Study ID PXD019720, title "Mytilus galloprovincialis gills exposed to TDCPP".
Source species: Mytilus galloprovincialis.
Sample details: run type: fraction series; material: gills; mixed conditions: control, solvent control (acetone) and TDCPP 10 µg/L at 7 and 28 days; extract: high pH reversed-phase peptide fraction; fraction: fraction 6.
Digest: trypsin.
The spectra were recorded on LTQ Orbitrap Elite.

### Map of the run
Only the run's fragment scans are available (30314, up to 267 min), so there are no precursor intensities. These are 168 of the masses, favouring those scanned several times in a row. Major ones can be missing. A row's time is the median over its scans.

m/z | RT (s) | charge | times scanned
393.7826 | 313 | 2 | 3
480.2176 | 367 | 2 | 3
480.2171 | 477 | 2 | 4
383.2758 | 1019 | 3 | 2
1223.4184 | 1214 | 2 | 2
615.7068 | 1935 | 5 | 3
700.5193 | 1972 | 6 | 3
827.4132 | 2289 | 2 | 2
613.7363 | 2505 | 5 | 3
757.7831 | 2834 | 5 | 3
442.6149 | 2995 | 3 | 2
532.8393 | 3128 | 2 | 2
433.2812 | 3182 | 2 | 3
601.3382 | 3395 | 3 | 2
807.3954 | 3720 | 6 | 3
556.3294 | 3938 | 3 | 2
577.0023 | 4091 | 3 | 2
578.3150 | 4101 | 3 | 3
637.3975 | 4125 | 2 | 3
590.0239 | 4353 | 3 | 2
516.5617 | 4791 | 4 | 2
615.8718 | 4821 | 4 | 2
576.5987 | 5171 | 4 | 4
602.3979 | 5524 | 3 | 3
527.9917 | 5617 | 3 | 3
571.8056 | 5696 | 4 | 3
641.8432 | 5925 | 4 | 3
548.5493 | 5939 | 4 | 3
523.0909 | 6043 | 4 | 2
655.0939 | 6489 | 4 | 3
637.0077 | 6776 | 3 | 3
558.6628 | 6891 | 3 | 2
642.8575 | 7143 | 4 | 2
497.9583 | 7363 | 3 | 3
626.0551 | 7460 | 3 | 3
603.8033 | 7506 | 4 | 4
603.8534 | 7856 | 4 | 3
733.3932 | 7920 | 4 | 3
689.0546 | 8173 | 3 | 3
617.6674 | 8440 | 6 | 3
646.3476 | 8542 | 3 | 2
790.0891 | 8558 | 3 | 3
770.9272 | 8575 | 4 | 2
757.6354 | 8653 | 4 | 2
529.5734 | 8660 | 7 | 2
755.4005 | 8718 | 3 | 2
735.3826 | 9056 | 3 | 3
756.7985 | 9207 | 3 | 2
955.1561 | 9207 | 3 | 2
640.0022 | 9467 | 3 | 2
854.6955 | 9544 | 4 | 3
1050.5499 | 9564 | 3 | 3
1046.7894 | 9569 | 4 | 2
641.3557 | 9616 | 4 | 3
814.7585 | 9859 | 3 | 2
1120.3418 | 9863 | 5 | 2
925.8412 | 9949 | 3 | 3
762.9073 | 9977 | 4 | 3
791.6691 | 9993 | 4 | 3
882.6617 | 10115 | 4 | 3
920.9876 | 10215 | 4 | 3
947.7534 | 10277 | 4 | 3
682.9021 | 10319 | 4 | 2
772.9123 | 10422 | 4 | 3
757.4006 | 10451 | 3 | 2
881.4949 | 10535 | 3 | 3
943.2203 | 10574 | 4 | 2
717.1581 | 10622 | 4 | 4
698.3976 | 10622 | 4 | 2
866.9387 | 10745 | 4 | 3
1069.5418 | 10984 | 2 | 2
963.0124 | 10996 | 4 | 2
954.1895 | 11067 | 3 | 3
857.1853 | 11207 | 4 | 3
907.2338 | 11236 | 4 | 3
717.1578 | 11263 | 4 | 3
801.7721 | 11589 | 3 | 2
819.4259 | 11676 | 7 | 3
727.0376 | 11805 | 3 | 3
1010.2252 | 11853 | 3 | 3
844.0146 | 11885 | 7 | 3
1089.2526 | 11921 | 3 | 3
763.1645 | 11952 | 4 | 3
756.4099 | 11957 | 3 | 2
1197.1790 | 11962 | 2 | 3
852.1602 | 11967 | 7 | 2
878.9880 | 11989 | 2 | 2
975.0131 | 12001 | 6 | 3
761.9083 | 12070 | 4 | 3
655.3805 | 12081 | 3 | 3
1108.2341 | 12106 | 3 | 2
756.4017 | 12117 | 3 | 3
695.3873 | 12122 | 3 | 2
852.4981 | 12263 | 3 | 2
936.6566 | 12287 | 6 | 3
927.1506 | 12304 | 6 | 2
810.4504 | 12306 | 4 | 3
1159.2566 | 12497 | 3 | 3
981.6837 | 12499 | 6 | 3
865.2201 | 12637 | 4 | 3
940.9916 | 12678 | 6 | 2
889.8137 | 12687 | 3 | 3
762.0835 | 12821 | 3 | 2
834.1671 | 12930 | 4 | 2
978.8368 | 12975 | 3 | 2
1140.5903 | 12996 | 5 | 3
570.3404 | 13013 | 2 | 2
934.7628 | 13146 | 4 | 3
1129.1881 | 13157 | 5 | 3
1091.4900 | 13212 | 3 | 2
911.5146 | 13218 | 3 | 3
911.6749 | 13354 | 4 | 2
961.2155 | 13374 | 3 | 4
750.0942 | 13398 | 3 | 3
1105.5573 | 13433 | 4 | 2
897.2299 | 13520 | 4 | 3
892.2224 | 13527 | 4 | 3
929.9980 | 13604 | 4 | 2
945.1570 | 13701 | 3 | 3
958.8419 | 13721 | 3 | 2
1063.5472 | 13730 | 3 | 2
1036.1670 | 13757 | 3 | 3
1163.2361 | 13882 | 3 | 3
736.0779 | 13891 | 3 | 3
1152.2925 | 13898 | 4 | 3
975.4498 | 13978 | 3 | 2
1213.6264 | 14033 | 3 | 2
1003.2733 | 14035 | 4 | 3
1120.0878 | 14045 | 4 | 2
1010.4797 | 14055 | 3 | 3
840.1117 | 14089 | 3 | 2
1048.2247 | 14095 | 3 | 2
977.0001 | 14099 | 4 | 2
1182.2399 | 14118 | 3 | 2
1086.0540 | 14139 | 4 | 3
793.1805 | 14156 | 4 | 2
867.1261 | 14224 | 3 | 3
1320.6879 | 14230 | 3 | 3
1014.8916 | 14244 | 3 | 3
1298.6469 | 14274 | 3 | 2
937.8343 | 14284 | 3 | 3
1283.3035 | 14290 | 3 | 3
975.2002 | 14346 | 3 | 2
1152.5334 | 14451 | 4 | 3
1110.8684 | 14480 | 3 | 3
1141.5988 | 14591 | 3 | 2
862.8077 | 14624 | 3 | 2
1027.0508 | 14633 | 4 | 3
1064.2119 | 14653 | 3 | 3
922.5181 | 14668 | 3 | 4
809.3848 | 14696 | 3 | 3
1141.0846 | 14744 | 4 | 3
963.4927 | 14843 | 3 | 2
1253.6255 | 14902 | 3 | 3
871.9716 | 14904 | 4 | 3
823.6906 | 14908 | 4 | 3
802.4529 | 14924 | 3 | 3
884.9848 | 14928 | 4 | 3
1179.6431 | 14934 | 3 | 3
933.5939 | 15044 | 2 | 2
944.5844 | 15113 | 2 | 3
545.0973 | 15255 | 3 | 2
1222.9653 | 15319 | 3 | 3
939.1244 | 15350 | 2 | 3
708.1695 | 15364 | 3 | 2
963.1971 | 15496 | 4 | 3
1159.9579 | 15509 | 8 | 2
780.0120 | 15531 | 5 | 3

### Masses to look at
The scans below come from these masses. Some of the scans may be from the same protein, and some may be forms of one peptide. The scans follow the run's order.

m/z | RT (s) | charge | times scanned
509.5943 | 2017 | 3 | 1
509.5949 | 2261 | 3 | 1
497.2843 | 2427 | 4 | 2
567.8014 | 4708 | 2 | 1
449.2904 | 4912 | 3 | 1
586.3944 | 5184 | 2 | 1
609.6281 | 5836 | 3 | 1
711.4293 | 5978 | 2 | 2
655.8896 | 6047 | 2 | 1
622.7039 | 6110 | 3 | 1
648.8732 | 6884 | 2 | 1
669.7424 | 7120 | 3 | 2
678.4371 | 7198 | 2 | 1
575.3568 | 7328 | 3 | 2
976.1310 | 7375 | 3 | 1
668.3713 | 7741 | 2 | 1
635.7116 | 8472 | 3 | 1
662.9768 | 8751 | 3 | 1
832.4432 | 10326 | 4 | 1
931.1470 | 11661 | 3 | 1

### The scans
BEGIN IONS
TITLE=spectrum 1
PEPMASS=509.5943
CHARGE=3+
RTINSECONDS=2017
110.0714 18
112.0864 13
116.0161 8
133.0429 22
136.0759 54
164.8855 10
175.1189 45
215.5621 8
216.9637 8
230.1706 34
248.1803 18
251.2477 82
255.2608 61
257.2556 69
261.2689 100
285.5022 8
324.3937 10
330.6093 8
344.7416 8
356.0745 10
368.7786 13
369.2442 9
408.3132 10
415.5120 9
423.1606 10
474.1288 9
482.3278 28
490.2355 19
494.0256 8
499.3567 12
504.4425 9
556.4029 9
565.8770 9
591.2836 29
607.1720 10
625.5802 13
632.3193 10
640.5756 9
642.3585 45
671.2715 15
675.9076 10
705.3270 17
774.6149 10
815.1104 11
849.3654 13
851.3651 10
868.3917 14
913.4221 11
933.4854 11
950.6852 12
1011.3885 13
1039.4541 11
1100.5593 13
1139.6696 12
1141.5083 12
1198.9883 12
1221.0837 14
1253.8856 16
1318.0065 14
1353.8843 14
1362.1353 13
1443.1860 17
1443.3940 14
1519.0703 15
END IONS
Peptide candidates: {"(tmt)-RLC(cam)YNTNSNR": "very high"}
Source protein: Large ribosomal subunit protein eL34 (MGAL_10B086168, A0A8B6DFH3)
Annotated peaks: 136.08 is imm. Y, 642.36 is b3-NH3, 175.12 is y1, 230.17 is cleaved tag, 591.28 is y5, 482.33 is b2-NH3, 133.04 is imm. C(cam), 490.24 is y4, 705.33 is y6, 868.39 is y7, 112.09 is imm. R-NH3, 1011.39 is y8-NH3, 1141.51 is y9, 499.36 is b2, 851.37 is y7-NH3

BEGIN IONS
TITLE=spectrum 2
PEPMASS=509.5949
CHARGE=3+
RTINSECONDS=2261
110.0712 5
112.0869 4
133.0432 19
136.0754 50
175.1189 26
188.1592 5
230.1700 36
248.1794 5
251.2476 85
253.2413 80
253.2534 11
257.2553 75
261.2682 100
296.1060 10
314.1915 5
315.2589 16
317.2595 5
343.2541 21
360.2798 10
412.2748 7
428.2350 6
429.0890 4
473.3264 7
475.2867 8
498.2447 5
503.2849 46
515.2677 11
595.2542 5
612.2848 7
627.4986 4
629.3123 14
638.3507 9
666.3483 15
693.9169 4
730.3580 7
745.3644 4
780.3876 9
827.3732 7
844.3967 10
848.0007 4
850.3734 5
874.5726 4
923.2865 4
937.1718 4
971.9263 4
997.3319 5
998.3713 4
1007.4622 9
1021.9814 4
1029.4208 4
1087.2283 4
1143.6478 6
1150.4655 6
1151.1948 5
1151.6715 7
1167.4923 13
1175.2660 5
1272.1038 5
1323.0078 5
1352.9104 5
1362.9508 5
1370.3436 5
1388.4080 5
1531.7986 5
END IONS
Peptide candidates: {"(tmt)-LC(cam)YNTNSNRR": "very high"}
Source protein: Large ribosomal subunit protein eL34 (MGAL_10B086168, A0A8B6DFH3)
Annotated peaks: 136.08 is imm. Y, 503.28 is b2, 230.17 is cleaved tag, 175.12 is y1, 343.25 is b1, 133.04 is imm. C(cam), 315.26 is a1, 666.35 is b3, 629.31 is y5-NH3, 1167.49 is y9-NH3, 515.27 is y4-NH3, 844.40 is y7-NH3, 638.35 is a3, 1007.46 is y8-NH3, 780.39 is b4, 475.29 is a2, 730.36 is y6-NH3, 428.24 is y3-NH3, 314.19 is y2-NH3, 112.09 is imm. R-NH3

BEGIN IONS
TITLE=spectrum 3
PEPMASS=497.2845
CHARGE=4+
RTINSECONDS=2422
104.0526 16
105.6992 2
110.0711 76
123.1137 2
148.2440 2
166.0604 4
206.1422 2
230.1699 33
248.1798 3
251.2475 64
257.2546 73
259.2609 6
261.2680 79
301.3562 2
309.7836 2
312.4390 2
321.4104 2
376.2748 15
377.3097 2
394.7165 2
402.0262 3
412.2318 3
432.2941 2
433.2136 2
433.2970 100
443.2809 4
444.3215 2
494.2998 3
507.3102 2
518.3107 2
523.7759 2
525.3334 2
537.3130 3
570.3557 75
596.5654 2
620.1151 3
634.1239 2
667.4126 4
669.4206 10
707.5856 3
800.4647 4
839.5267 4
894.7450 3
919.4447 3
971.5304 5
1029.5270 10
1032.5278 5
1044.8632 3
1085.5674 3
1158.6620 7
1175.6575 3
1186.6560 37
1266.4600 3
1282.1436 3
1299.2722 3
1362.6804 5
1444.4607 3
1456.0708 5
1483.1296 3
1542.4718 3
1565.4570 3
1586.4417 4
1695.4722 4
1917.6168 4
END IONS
Peptide candidates: {"(tmt)-GK(tmt)ENQGNMVHGK(tmt)": "very high"}
Source protein: Laminin, beta 1 (MGAL_10B068290, A0A8B6D042)
Annotated peaks: 433.30 is y2, 110.07 is imm. H, 570.36 is y3, 1186.66 is b7, 230.17 is cleaved tag, 104.05 is imm. M, 376.27 is y1, 669.42 is y4, 1158.66 is a7, 971.53 is y7, 800.46 is y5

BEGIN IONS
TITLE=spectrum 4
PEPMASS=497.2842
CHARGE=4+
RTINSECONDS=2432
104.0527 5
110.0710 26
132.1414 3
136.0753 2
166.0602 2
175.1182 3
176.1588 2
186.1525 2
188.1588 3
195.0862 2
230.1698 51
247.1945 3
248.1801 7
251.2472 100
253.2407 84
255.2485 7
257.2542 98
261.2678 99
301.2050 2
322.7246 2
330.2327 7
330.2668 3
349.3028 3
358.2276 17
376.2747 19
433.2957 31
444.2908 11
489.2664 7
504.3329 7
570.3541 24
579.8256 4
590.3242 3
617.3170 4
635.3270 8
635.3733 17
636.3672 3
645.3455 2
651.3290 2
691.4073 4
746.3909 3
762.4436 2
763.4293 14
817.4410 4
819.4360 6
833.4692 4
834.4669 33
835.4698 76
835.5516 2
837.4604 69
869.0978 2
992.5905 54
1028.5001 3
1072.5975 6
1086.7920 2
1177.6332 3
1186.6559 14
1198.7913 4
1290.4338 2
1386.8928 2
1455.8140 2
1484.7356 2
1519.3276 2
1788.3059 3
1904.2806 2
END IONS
Same precursor as scan 3 and at about the same time. Shared peaks include scan 3's b7, y1, y2 and y3.
Peptide candidates: {"(tmt)-GK(tmt)ENQGNMVHGK(tmt)": "high"}
Source protein: Laminin, beta 1 (MGAL_10B068290, A0A8B6D042)
Annotated peaks: 230.17 is cleaved tag, 433.30 is y2, 110.07 is imm. H, 570.35 is y3, 376.27 is y1, 1186.66 is b7, 104.05 is imm. M, 322.72 is b2++

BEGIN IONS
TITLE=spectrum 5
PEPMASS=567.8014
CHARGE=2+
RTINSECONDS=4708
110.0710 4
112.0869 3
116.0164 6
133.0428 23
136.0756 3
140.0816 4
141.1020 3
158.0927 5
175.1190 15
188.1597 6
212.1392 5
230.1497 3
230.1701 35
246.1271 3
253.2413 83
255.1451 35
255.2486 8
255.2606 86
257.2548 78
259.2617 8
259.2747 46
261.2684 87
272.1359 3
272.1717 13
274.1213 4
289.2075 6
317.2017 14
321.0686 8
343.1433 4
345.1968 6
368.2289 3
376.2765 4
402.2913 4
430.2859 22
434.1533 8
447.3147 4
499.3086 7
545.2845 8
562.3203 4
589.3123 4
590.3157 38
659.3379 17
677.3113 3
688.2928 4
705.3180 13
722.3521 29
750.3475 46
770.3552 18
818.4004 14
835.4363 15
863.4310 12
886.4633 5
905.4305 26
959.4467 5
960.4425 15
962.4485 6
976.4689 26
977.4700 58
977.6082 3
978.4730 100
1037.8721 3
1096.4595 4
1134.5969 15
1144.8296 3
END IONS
Peptide candidates: {"(tmt)-TVC(cam)C(cam)LPR": "very high"}
Source protein: Regulator of chromosome condensation (MGAL_10B016071, A0A8B6D7C8)
Annotated peaks: 750.35 is b4, 590.32 is b3, 255.15 is y2-NH3, 230.17 is cleaved tag, 722.35 is a4, 133.04 is imm. C(cam), 430.29 is b2, 835.44 is a5, 175.12 is y1, 1134.60 is prec, 272.17 is y2, 705.32 is y5, 863.43 is b5, 545.28 is y4, 158.09 is y1-NH3, 402.29 is a2, 688.29 is y5-NH3, 562.32 is a3, 112.09 is imm. R-NH3, 368.23 is y3-NH3

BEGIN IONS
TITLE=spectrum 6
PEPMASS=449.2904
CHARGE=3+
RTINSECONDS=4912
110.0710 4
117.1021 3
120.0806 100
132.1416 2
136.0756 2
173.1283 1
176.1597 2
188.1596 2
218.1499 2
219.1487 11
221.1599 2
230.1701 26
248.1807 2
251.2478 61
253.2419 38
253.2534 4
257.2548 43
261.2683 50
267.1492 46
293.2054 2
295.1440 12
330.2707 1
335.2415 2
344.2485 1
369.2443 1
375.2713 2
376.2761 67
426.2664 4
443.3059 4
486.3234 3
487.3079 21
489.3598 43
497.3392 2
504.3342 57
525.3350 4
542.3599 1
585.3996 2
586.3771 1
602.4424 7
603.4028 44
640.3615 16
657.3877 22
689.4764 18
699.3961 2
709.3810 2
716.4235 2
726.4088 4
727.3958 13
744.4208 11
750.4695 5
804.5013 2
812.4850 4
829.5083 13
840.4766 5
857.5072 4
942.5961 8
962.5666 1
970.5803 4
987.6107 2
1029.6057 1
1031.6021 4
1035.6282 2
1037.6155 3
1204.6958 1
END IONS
Peptide candidates: {"(tmt)-RGVDSILK(tmt)": "very high"}
Source protein: Regulator of chromosome condensation (MGAL_10B016071, A0A8B6D7C8)
Annotated peaks: 376.28 is y1, 489.36 is y2, 230.17 is cleaved tag, 657.39 is b4, 689.48 is y4, 640.36 is b4-NH3, 727.40 is b5-NH3, 829.51 is a6, 744.42 is b5, 942.60 is a7, 602.44 is y3, 840.48 is b6-NH3, 857.51 is b6, 726.41 is b5-H2O, 426.27 is b2-NH3, 525.34 is b3-NH3, 970.58 is b7, 716.42 is a5, 804.50 is y5, 542.36 is b3

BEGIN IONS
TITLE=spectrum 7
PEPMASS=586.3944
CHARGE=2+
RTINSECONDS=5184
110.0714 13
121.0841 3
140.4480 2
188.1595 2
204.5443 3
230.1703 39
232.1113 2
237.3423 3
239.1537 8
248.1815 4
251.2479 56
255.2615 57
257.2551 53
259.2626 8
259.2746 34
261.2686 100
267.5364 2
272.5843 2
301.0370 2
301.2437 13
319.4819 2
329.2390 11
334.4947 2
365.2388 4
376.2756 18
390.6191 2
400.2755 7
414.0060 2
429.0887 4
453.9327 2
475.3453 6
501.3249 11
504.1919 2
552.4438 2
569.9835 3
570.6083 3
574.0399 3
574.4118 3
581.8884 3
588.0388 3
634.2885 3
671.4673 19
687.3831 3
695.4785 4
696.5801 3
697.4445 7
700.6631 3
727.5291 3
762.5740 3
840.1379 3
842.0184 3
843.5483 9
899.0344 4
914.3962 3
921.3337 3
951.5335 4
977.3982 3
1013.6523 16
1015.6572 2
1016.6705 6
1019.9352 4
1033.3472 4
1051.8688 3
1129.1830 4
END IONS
Peptide candidates: {"(tmt)-VATPVVK(tmt)": "very high"}
Source protein: DZIP3-like HEPN domain-containing protein (MGAL_10B074980, A0A8B6H7Y4)
Annotated peaks: 230.17 is cleaved tag, 671.47 is y4, 376.28 is y1, 301.24 is a1, 329.24 is b1, 501.32 is b3, 843.55 is y6, 697.44 is b5, 400.28 is b2, 475.35 is y2, 574.41 is y3

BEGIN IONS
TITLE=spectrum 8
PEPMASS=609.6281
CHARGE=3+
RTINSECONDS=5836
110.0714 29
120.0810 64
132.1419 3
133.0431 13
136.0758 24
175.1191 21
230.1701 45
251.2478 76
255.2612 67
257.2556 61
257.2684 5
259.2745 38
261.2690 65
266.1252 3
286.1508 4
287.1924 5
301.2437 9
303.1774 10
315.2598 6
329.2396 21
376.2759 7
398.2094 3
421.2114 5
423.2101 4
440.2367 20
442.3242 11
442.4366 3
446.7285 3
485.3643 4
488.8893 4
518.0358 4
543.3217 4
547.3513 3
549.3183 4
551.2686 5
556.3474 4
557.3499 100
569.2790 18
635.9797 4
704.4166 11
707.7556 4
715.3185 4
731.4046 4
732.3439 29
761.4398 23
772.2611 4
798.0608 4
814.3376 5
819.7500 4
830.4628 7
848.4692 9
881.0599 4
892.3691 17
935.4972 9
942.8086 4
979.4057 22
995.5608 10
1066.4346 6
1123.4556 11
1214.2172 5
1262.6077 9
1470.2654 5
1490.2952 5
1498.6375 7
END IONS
Peptide candidates: {"(tmt)-VIDFGSSC(cam)YEHQR": "very high"}
Source protein: dual-specificity kinase (MGAL_10B045997, A0A8B6G6K2)
Annotated peaks: 557.35 is b3, 120.08 is imm. F, 230.17 is cleaved tag, 732.34 is y5, 110.07 is imm. H, 136.08 is imm. Y, 761.44 is b5, 979.41 is y7, 329.24 is b1, 175.12 is y1, 440.24 is y3, 569.28 is y4, 892.37 is y6, 133.04 is imm. C(cam), 442.32 is b2, 1123.46 is y9, 704.42 is b4, 303.18 is y2, 935.50 is b7, 848.47 is b6, 301.24 is a1, 1498.64 is y12, 830.46 is b6-H2O, 1066.43 is y8, 551.27 is y4-H2O, 423.21 is y3-NH3, 715.32 is y5-NH3, 286.15 is y2-NH3, 266.13 is int(HQ)

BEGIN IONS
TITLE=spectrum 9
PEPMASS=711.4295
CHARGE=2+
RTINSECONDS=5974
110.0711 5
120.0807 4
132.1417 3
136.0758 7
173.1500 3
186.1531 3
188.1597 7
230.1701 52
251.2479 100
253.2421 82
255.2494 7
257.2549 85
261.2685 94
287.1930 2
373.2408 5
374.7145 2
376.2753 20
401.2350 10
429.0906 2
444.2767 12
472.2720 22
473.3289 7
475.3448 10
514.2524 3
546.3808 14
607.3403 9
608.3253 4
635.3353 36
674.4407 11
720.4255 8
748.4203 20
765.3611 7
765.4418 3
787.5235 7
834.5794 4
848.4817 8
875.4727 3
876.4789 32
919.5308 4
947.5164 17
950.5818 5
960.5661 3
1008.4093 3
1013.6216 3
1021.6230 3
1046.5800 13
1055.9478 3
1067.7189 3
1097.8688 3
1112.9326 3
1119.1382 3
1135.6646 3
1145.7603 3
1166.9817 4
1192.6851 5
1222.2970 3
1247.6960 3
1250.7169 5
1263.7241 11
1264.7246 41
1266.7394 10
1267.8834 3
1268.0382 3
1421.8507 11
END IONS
Peptide candidates: {"(tmt)-GNAYLQAVK(tmt)": "very high"}
Source protein: Intraflagellar transport protein 172 (MGAL_10B023766, A0A8B6CL25)
Annotated peaks: 230.17 is cleaved tag, 635.34 is b4, 876.48 is b6, 472.27 is b3, 376.28 is y1, 748.42 is b5, 947.52 is b7, 546.38 is y3, 1046.58 is b8, 444.28 is a3, 1421.85 is prec, 674.44 is y4, 401.24 is b2, 475.34 is y2, 607.34 is a4, 848.48 is a6, 720.43 is a5, 136.08 is imm. Y, 787.52 is y5, 950.58 is y6, 373.24 is a2, 1135.66 is y8, 1021.62 is y7, 287.19 is b1

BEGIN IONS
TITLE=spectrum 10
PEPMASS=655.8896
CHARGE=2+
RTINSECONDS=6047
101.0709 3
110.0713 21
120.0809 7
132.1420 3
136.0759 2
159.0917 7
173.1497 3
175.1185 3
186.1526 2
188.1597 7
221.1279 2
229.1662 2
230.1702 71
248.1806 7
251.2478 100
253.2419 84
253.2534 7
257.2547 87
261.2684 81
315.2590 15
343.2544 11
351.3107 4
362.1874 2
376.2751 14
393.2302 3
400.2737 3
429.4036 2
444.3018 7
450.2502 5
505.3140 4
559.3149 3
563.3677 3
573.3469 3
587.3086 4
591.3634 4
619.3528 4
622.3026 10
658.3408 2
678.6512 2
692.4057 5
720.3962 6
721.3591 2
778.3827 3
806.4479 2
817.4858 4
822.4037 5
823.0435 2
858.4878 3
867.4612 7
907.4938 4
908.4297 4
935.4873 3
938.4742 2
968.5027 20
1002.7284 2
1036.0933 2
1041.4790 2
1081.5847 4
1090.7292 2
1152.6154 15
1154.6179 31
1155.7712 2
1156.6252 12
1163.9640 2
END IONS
Peptide candidates: {"(tmt)-ITFTNEK(tmt)": "high"}
Source protein: Hydrocephalus-inducing protein (MGAL_10B001157, A0A8B6GDL3)
Annotated peaks: 968.50 is y6, 315.26 is a1, 376.28 is y1, 343.25 is b1, 120.08 is imm. F, 867.46 is y5, 444.30 is b2, 720.40 is y4, 692.41 is b4, 591.36 is b3, 505.31 is y2, 619.35 is y3, 907.49 is a6, 573.35 is b3-H2O, 563.37 is a3, 935.49 is b6, 806.45 is b5

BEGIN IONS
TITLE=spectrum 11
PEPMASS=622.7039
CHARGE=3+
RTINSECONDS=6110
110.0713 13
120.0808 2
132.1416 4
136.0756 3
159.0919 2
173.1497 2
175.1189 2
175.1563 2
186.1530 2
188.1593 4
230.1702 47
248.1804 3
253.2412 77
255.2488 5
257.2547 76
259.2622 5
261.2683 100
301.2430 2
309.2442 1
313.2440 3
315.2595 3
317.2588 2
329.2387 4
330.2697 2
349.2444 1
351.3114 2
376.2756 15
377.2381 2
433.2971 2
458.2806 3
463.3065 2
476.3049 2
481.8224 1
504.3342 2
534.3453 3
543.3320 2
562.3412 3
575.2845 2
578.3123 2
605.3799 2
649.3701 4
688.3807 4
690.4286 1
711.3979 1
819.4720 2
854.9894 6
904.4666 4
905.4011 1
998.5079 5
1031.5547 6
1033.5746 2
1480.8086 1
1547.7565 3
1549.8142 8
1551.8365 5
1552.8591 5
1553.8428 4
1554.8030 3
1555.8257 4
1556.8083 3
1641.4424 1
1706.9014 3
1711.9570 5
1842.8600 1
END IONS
Peptide candidates: {"(tmt)-VEMVTDK(tmt)ATGK(tmt)": "high"}
Source protein: Heterogeneous nuclear ribonucleoprotein A1/A3 (MGAL_10B015944, A0A8B6D225)
Annotated peaks: 230.17 is cleaved tag, 376.28 is y1, 904.47 is b6, 329.24 is b1, 534.35 is y3, 458.28 is b2, 433.30 is y2, 301.24 is a1, 605.38 is y4, 481.82 is y5++

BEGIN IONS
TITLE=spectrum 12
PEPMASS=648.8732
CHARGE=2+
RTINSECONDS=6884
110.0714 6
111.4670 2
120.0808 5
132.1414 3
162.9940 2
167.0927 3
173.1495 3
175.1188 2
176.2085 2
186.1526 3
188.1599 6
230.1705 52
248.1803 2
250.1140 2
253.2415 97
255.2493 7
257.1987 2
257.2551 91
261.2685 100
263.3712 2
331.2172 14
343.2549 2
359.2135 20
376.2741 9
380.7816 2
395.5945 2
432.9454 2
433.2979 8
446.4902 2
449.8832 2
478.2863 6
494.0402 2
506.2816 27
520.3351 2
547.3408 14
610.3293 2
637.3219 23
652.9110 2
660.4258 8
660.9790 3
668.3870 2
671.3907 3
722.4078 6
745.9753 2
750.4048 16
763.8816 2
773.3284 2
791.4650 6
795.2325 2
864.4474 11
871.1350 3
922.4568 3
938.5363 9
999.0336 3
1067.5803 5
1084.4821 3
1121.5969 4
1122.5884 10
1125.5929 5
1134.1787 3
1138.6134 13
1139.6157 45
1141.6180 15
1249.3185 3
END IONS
Peptide candidates: {"(tmt)-EFMLNGK(tmt)": "very high"}
Source protein: Heterogeneous nuclear ribonucleoprotein A1/A3 (MGAL_10B015944, A0A8B6D225)
Annotated peaks: 230.17 is cleaved tag, 506.28 is b2, 637.32 is b3, 359.21 is b1, 750.40 is b4, 331.22 is a1, 547.34 is y3, 864.45 is b5, 376.27 is y1, 938.54 is y6, 433.30 is y2, 660.43 is y4, 478.29 is a2, 791.47 is y5, 722.41 is a4, 120.08 is imm. F

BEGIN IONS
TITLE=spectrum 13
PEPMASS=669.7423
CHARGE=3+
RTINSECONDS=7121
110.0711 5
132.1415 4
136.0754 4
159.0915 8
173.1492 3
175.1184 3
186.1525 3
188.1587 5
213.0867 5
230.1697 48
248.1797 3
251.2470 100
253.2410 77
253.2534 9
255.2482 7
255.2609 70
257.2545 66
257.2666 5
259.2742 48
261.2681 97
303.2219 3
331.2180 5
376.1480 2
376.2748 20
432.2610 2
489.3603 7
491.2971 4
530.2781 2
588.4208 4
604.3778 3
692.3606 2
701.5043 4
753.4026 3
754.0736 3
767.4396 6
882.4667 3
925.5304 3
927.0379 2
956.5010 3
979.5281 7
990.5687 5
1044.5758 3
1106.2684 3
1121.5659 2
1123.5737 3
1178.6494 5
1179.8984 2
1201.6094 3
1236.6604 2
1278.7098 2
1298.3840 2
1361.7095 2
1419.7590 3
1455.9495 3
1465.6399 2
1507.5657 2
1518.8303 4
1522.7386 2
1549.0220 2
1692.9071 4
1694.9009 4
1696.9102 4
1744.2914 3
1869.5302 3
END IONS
Peptide candidates: {"(tmt)-TTLK(tmt)DC(cam)ELVLK(tmt)": "high"}
Source protein: Hydrocephalus-inducing protein (MGAL_10B001157, A0A8B6GDL3)
Annotated peaks: 230.17 is cleaved tag, 376.27 is y1, 489.36 is y2, 990.57 is y6, 331.22 is b1, 701.50 is y4, 588.42 is y3, 1518.83 is b9, 1419.76 is b8, 303.22 is a1, 432.26 is b2

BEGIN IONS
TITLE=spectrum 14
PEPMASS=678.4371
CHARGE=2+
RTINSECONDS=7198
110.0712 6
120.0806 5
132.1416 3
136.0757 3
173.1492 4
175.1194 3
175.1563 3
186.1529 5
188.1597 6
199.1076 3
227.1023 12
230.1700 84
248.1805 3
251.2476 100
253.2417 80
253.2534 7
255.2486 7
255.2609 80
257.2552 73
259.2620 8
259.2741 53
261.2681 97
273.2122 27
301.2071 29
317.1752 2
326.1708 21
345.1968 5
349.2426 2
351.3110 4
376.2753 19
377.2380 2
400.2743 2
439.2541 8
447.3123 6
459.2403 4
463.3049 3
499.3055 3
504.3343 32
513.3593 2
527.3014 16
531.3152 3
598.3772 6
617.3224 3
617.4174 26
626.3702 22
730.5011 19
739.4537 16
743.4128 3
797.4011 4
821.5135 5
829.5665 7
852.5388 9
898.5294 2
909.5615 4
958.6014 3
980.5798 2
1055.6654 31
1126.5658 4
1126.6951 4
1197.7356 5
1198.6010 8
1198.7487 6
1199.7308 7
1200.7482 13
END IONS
Peptide candidates: {"(tmt)-APEVILGAK(tmt)": "very high"}
Source protein: dual-specificity kinase (MGAL_10B045997, A0A8B6G6K2)
Annotated peaks: 230.17 is cleaved tag, 504.33 is y3, 1055.67 is y8, 301.21 is b1, 273.21 is a1, 617.42 is y4, 626.37 is b4, 326.17 is int(PEV), 730.50 is y5, 376.28 is y1, 739.45 is b5, 527.30 is b3, 852.54 is b6, 439.25 is int(PEVI), 829.57 is y6, 447.31 is y2, 598.38 is a4, 909.56 is b7, 499.31 is a3

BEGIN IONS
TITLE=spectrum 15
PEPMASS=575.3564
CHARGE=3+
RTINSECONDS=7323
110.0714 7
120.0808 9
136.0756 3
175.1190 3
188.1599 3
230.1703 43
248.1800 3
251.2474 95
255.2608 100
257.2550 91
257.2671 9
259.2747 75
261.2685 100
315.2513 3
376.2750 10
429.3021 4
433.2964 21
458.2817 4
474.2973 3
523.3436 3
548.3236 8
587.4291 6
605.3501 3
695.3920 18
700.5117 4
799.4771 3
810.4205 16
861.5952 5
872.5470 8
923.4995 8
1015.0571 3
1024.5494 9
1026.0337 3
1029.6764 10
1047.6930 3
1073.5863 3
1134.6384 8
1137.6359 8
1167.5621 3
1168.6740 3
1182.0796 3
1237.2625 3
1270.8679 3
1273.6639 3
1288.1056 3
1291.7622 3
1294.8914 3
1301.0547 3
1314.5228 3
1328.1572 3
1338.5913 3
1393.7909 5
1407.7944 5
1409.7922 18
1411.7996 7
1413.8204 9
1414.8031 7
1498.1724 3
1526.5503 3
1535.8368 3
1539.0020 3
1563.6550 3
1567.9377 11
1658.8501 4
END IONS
Peptide candidates: {"(tmt)-K(tmt)ITIDFDGK(tmt)": "very high"}
Source protein: VWFD domain-containing protein (MGAL_10B075027, A0A8B6DL53)
Annotated peaks: 230.17 is cleaved tag, 433.30 is y2, 695.39 is y4, 810.42 is y5, 1029.68 is b5, 376.28 is y1, 120.08 is imm. F, 1024.55 is y7, 923.50 is y6, 1137.64 is y8, 548.32 is y3, 587.43 is b1, 700.51 is b2, 1291.76 is b7

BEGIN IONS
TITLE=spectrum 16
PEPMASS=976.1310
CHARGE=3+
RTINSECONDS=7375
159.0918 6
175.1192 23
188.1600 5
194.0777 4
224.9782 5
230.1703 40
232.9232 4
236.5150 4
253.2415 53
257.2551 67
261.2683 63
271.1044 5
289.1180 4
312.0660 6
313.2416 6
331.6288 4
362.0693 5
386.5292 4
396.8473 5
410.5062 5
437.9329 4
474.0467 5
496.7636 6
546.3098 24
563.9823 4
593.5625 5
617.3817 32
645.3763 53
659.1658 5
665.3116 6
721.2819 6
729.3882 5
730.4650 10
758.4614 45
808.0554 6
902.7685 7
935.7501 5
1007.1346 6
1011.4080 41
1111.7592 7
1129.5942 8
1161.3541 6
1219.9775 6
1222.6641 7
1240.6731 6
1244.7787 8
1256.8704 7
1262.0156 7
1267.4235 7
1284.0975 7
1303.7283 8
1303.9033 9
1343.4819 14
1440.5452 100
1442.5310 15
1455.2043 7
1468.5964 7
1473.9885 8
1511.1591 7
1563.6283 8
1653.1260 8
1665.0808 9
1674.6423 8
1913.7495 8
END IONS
Peptide candidates: {"(tmt)-GTTGVLPNC(cam)K(tmt)PC(cam)GDC(cam)FNNWDR": "high"}
Source protein: Laminin, beta 1 (MGAL_10B068290, A0A8B6D042)
Annotated peaks: 1440.55 is y11, 645.38 is b5, 758.46 is b6, 1011.41 is y7, 230.17 is cleaved tag, 617.38 is a5, 546.31 is b4, 175.12 is y1, 1343.48 is y10, 730.47 is a6, 1129.59 is b9, 159.09 is imm. W, 729.39 is int(PNC(cam)K(tmt))

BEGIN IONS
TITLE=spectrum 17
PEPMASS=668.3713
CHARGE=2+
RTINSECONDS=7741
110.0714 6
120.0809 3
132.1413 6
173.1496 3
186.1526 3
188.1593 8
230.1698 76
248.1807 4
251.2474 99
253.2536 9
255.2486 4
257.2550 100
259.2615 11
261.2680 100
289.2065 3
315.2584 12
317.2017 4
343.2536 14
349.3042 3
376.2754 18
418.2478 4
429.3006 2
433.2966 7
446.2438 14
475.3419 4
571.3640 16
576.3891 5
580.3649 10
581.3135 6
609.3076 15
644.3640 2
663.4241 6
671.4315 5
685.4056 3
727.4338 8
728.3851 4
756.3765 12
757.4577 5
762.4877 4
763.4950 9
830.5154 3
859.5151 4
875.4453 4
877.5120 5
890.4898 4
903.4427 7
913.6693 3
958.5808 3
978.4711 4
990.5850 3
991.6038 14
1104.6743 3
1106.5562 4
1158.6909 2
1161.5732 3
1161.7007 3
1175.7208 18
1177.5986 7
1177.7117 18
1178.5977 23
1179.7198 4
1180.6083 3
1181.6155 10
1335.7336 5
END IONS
Peptide candidates: {"(tmt)-SEYFFGK(tmt)": "high"}
Source protein: Laminin, beta 1 (MGAL_10B068290, A0A8B6D042)
Annotated peaks: 230.17 is cleaved tag, 376.28 is y1, 609.31 is b3, 446.24 is b2, 756.38 is b4, 580.36 is y3, 727.43 is y4, 903.44 is b5, 433.30 is y2, 581.31 is a3, 1335.73 is prec, 418.25 is a2, 890.49 is y5, 875.45 is a5, 728.39 is a4, 317.20 is b1, 289.21 is a1, 120.08 is imm. F
Probably co-isolated: (tmt)-ILDVSTVK(tmt), charge 2, m/z 666.93; its peaks: 475.34 is y2, 571.36 is b3, 576.39 is y3, 663.42 is y4, 762.49 is y5, 877.51 is y6

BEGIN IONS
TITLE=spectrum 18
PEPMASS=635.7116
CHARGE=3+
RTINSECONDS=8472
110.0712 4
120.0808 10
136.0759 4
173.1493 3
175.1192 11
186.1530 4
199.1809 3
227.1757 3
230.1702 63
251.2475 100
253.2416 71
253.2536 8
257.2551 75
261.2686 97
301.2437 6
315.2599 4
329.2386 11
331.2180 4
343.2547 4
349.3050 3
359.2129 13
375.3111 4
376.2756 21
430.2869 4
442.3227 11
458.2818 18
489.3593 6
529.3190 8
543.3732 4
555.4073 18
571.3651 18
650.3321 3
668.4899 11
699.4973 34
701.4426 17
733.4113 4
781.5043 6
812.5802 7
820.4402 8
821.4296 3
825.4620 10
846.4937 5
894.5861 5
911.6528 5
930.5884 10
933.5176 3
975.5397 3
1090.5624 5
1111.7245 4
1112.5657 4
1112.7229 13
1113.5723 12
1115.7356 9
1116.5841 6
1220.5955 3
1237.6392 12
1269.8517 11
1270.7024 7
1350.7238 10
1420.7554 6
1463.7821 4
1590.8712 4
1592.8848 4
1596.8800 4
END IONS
Peptide candidates: {"(tmt)-VILLFDEQGEK(tmt)R": "very high"}
Source protein: Intraflagellar transport protein 172 (MGAL_10B023766, A0A8B6CL25)
Annotated peaks: 230.17 is cleaved tag, 555.41 is b3, 1237.64 is y8, 668.49 is b4, 175.12 is y1, 329.24 is b1, 442.32 is b2, 120.08 is imm. F, 1350.72 is y9, 930.59 is b6, 301.24 is a1, 1090.56 is y7, 846.49 is y5, 331.22 is y3++, 975.54 is y6

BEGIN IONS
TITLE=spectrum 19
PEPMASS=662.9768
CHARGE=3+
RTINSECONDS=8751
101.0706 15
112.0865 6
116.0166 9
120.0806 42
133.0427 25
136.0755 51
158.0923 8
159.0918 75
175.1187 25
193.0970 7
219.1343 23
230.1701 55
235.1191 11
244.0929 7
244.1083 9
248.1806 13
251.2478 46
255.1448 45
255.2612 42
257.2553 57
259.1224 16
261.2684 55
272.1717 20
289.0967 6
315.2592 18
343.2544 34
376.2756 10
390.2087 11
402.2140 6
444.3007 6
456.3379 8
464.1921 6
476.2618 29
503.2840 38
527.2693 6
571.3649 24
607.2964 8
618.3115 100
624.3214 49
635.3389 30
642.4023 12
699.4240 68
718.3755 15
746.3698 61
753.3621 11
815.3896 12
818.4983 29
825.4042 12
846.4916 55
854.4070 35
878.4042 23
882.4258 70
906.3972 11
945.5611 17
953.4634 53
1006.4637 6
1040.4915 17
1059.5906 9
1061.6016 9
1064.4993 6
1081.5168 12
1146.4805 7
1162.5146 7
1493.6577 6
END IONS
Peptide candidates: {"(tmt)-IC(cam)DQC(cam)QAGYWGFPR": "very high"}
Source protein: Laminin, beta 1 (MGAL_10B068290, A0A8B6D042)
Annotated peaks: 618.31 is b3, 159.09 is imm. W, 882.43 is y7, 746.37 is b4, 230.17 is cleaved tag, 953.46 is y8, 136.08 is imm. Y, 255.14 is y2-NH3, 120.08 is imm. F, 503.28 is b2, 343.25 is b1, 476.26 is y4, 175.12 is y1, 133.04 is imm. C(cam), 878.40 is a5, 272.17 is y2, 315.26 is a1, 718.38 is a4, 101.07 is imm. Q, 1081.52 is y9, 825.40 is y6, 906.40 is b5, 244.11 is int(WG), 158.09 is y1-NH3, 1162.51 is b8, 244.09 is int(DQ), 402.21 is y3-NH3, 112.09 is imm. R-NH3, 1493.66 is b10-H2O, 1064.50 is y9-NH3, 289.10 is int(QC(cam)), 464.19 is int(GYWG)

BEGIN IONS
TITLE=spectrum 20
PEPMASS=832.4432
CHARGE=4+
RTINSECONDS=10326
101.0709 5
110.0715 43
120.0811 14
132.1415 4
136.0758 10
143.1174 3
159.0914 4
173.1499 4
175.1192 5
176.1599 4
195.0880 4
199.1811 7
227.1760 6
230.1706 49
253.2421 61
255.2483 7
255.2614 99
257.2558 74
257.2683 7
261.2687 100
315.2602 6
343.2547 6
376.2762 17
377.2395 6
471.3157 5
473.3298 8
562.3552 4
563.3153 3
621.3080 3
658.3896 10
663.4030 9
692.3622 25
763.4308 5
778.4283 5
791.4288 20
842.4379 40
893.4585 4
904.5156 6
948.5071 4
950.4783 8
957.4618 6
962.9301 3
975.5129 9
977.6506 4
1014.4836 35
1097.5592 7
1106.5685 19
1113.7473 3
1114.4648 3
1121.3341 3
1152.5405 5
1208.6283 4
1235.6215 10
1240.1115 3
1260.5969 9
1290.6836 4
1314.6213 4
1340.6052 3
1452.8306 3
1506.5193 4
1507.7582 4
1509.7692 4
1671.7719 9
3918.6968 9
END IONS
Peptide candidates: {"(tmt)-IQNQFDK(tmt)DFK(tmt)DYFGDDTWK(tmt)": "high"}
Source protein: VWFD domain-containing protein (MGAL_10B075027, A0A8B6DL53)
Annotated peaks: 230.17 is cleaved tag, 376.28 is y1, 120.08 is imm. F, 136.08 is imm. Y, 975.51 is b6, 663.40 is y3, 950.48 is y6, 315.26 is a1, 343.25 is b1, 471.32 is b2, 778.43 is y4, 101.07 is imm. Q, 562.36 is y2, 893.46 is y5, 159.09 is imm. W

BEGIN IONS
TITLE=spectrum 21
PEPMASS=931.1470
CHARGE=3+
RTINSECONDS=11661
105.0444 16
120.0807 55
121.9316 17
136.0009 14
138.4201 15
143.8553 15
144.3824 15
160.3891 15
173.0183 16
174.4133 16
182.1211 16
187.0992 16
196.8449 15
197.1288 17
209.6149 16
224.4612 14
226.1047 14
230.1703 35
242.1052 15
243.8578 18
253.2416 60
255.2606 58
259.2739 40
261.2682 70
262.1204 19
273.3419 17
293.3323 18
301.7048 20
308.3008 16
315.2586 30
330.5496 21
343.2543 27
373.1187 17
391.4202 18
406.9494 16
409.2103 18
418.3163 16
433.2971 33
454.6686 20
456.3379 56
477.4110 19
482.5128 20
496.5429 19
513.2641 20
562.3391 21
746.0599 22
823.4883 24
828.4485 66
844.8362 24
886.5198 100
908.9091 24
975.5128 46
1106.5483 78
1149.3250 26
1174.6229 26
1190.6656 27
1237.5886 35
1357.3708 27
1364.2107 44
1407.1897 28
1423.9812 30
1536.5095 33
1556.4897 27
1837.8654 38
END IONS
Peptide candidates: {"(tmt)-LIPC(cam)DFMMPVETQNPVQEGK(tmt)": "high"}
Source protein: Glucose-6-phosphate isomerase (MGAL_10B071331, A0A8B6H328)
Annotated peaks: 886.52 is y6, 1106.55 is b7, 828.45 is b5, 456.34 is b2, 120.08 is imm. F, 975.51 is b6, 230.17 is cleaved tag, 1237.59 is b8, 433.30 is y2, 315.26 is a1, 343.25 is b1, 562.34 is y3, 373.12 is int(PC(cam)D)

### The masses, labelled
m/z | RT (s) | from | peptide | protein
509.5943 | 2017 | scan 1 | (tmt)-RLC(cam)YNTNSNR | Large ribosomal subunit protein eL34 (A0A8B6DFH3)
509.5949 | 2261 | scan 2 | (tmt)-LC(cam)YNTNSNRR | Large ribosomal subunit protein eL34 (A0A8B6DFH3)
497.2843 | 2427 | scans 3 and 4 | (tmt)-GK(tmt)ENQGNMVHGK(tmt) | Laminin, beta 1 (A0A8B6D042)
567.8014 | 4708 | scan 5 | (tmt)-TVC(cam)C(cam)LPR | Regulator of chromosome condensation (A0A8B6D7C8)
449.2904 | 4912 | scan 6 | (tmt)-RGVDSILK(tmt) | Regulator of chromosome condensation (A0A8B6D7C8)
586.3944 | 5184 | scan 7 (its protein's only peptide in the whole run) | (tmt)-VATPVVK(tmt) | DZIP3-like HEPN domain-containing protein (A0A8B6H7Y4) (rests on one peptide)
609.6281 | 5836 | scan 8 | (tmt)-VIDFGSSC(cam)YEHQR | dual-specificity kinase (A0A8B6G6K2)
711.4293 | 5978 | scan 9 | (tmt)-GNAYLQAVK(tmt) | Intraflagellar transport protein 172 (A0A8B6CL25)
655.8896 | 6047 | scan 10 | (tmt)-ITFTNEK(tmt) | Hydrocephalus-inducing protein (A0A8B6GDL3)
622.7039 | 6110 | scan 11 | (tmt)-VEMVTDK(tmt)ATGK(tmt) | Heterogeneous nuclear ribonucleoprotein A1/A3 (A0A8B6D225)
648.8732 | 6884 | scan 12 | (tmt)-EFMLNGK(tmt) | Heterogeneous nuclear ribonucleoprotein A1/A3 (A0A8B6D225)
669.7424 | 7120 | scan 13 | (tmt)-TTLK(tmt)DC(cam)ELVLK(tmt) | Hydrocephalus-inducing protein (A0A8B6GDL3)
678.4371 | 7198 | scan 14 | (tmt)-APEVILGAK(tmt) | dual-specificity kinase (A0A8B6G6K2)
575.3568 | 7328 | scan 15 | (tmt)-K(tmt)ITIDFDGK(tmt) | VWFD domain-containing protein (A0A8B6DL53)
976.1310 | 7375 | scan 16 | (tmt)-GTTGVLPNC(cam)K(tmt)PC(cam)GDC(cam)FNNWDR | Laminin, beta 1 (A0A8B6D042)
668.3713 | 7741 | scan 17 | (tmt)-SEYFFGK(tmt) | Laminin, beta 1 (A0A8B6D042)
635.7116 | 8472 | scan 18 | (tmt)-VILLFDEQGEK(tmt)R | Intraflagellar transport protein 172 (A0A8B6CL25)
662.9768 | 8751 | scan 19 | (tmt)-IC(cam)DQC(cam)QAGYWGFPR | Laminin, beta 1 (A0A8B6D042)
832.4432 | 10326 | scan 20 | (tmt)-IQNQFDK(tmt)DFK(tmt)DYFGDDTWK(tmt) | VWFD domain-containing protein (A0A8B6DL53)
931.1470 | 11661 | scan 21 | (tmt)-LIPC(cam)DFMMPVETQNPVQEGK(tmt) | Glucose-6-phosphate isomerase (A0A8B6H328)

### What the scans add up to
- Scans 1 and 2: 2 peptides of Large ribosomal subunit protein eL34 (MGAL_10B086168, A0A8B6DFH3). These scans cover residues 33-43 of its 139 residues.
- Scans 3, 4, 16, 17 and 19: 4 peptides of Laminin, beta 1 (MGAL_10B068290, A0A8B6D042). These scans cover residues 282-293, 540-546, 838-851 and 1151-1171 of its 1761 residues.
- Scans 5 and 6: 2 peptides of Regulator of chromosome condensation (MGAL_10B016071, A0A8B6D7C8). These scans cover residues 485-492 and 685-691 of its 1004 residues.
- Scans 8 and 14: 2 peptides of dual-specificity kinase (MGAL_10B045997, A0A8B6G6K2). These scans cover residues 329-341 and 353-361 of its 569 residues.
- Scans 9 and 18: 2 peptides of Intraflagellar transport protein 172 (MGAL_10B023766, A0A8B6CL25). These scans cover residues 39-50 and 835-843 of its 943 residues.
- Scans 10 and 13: 2 peptides of Hydrocephalus-inducing protein (MGAL_10B001157, A0A8B6GDL3). These scans cover residues 1463-1473 and 1992-1998 of its 2305 residues.
- Scans 11 and 12: 2 peptides of Heterogeneous nuclear ribonucleoprotein A1/A3 (MGAL_10B015944, A0A8B6D225). These scans cover residues 158-168 and 191-197 of its 355 residues.
- Scans 15 and 20: 2 peptides of VWFD domain-containing protein (MGAL_10B075027, A0A8B6DL53). These scans cover residues 139-147 and 1598-1616 of its 1621 residues.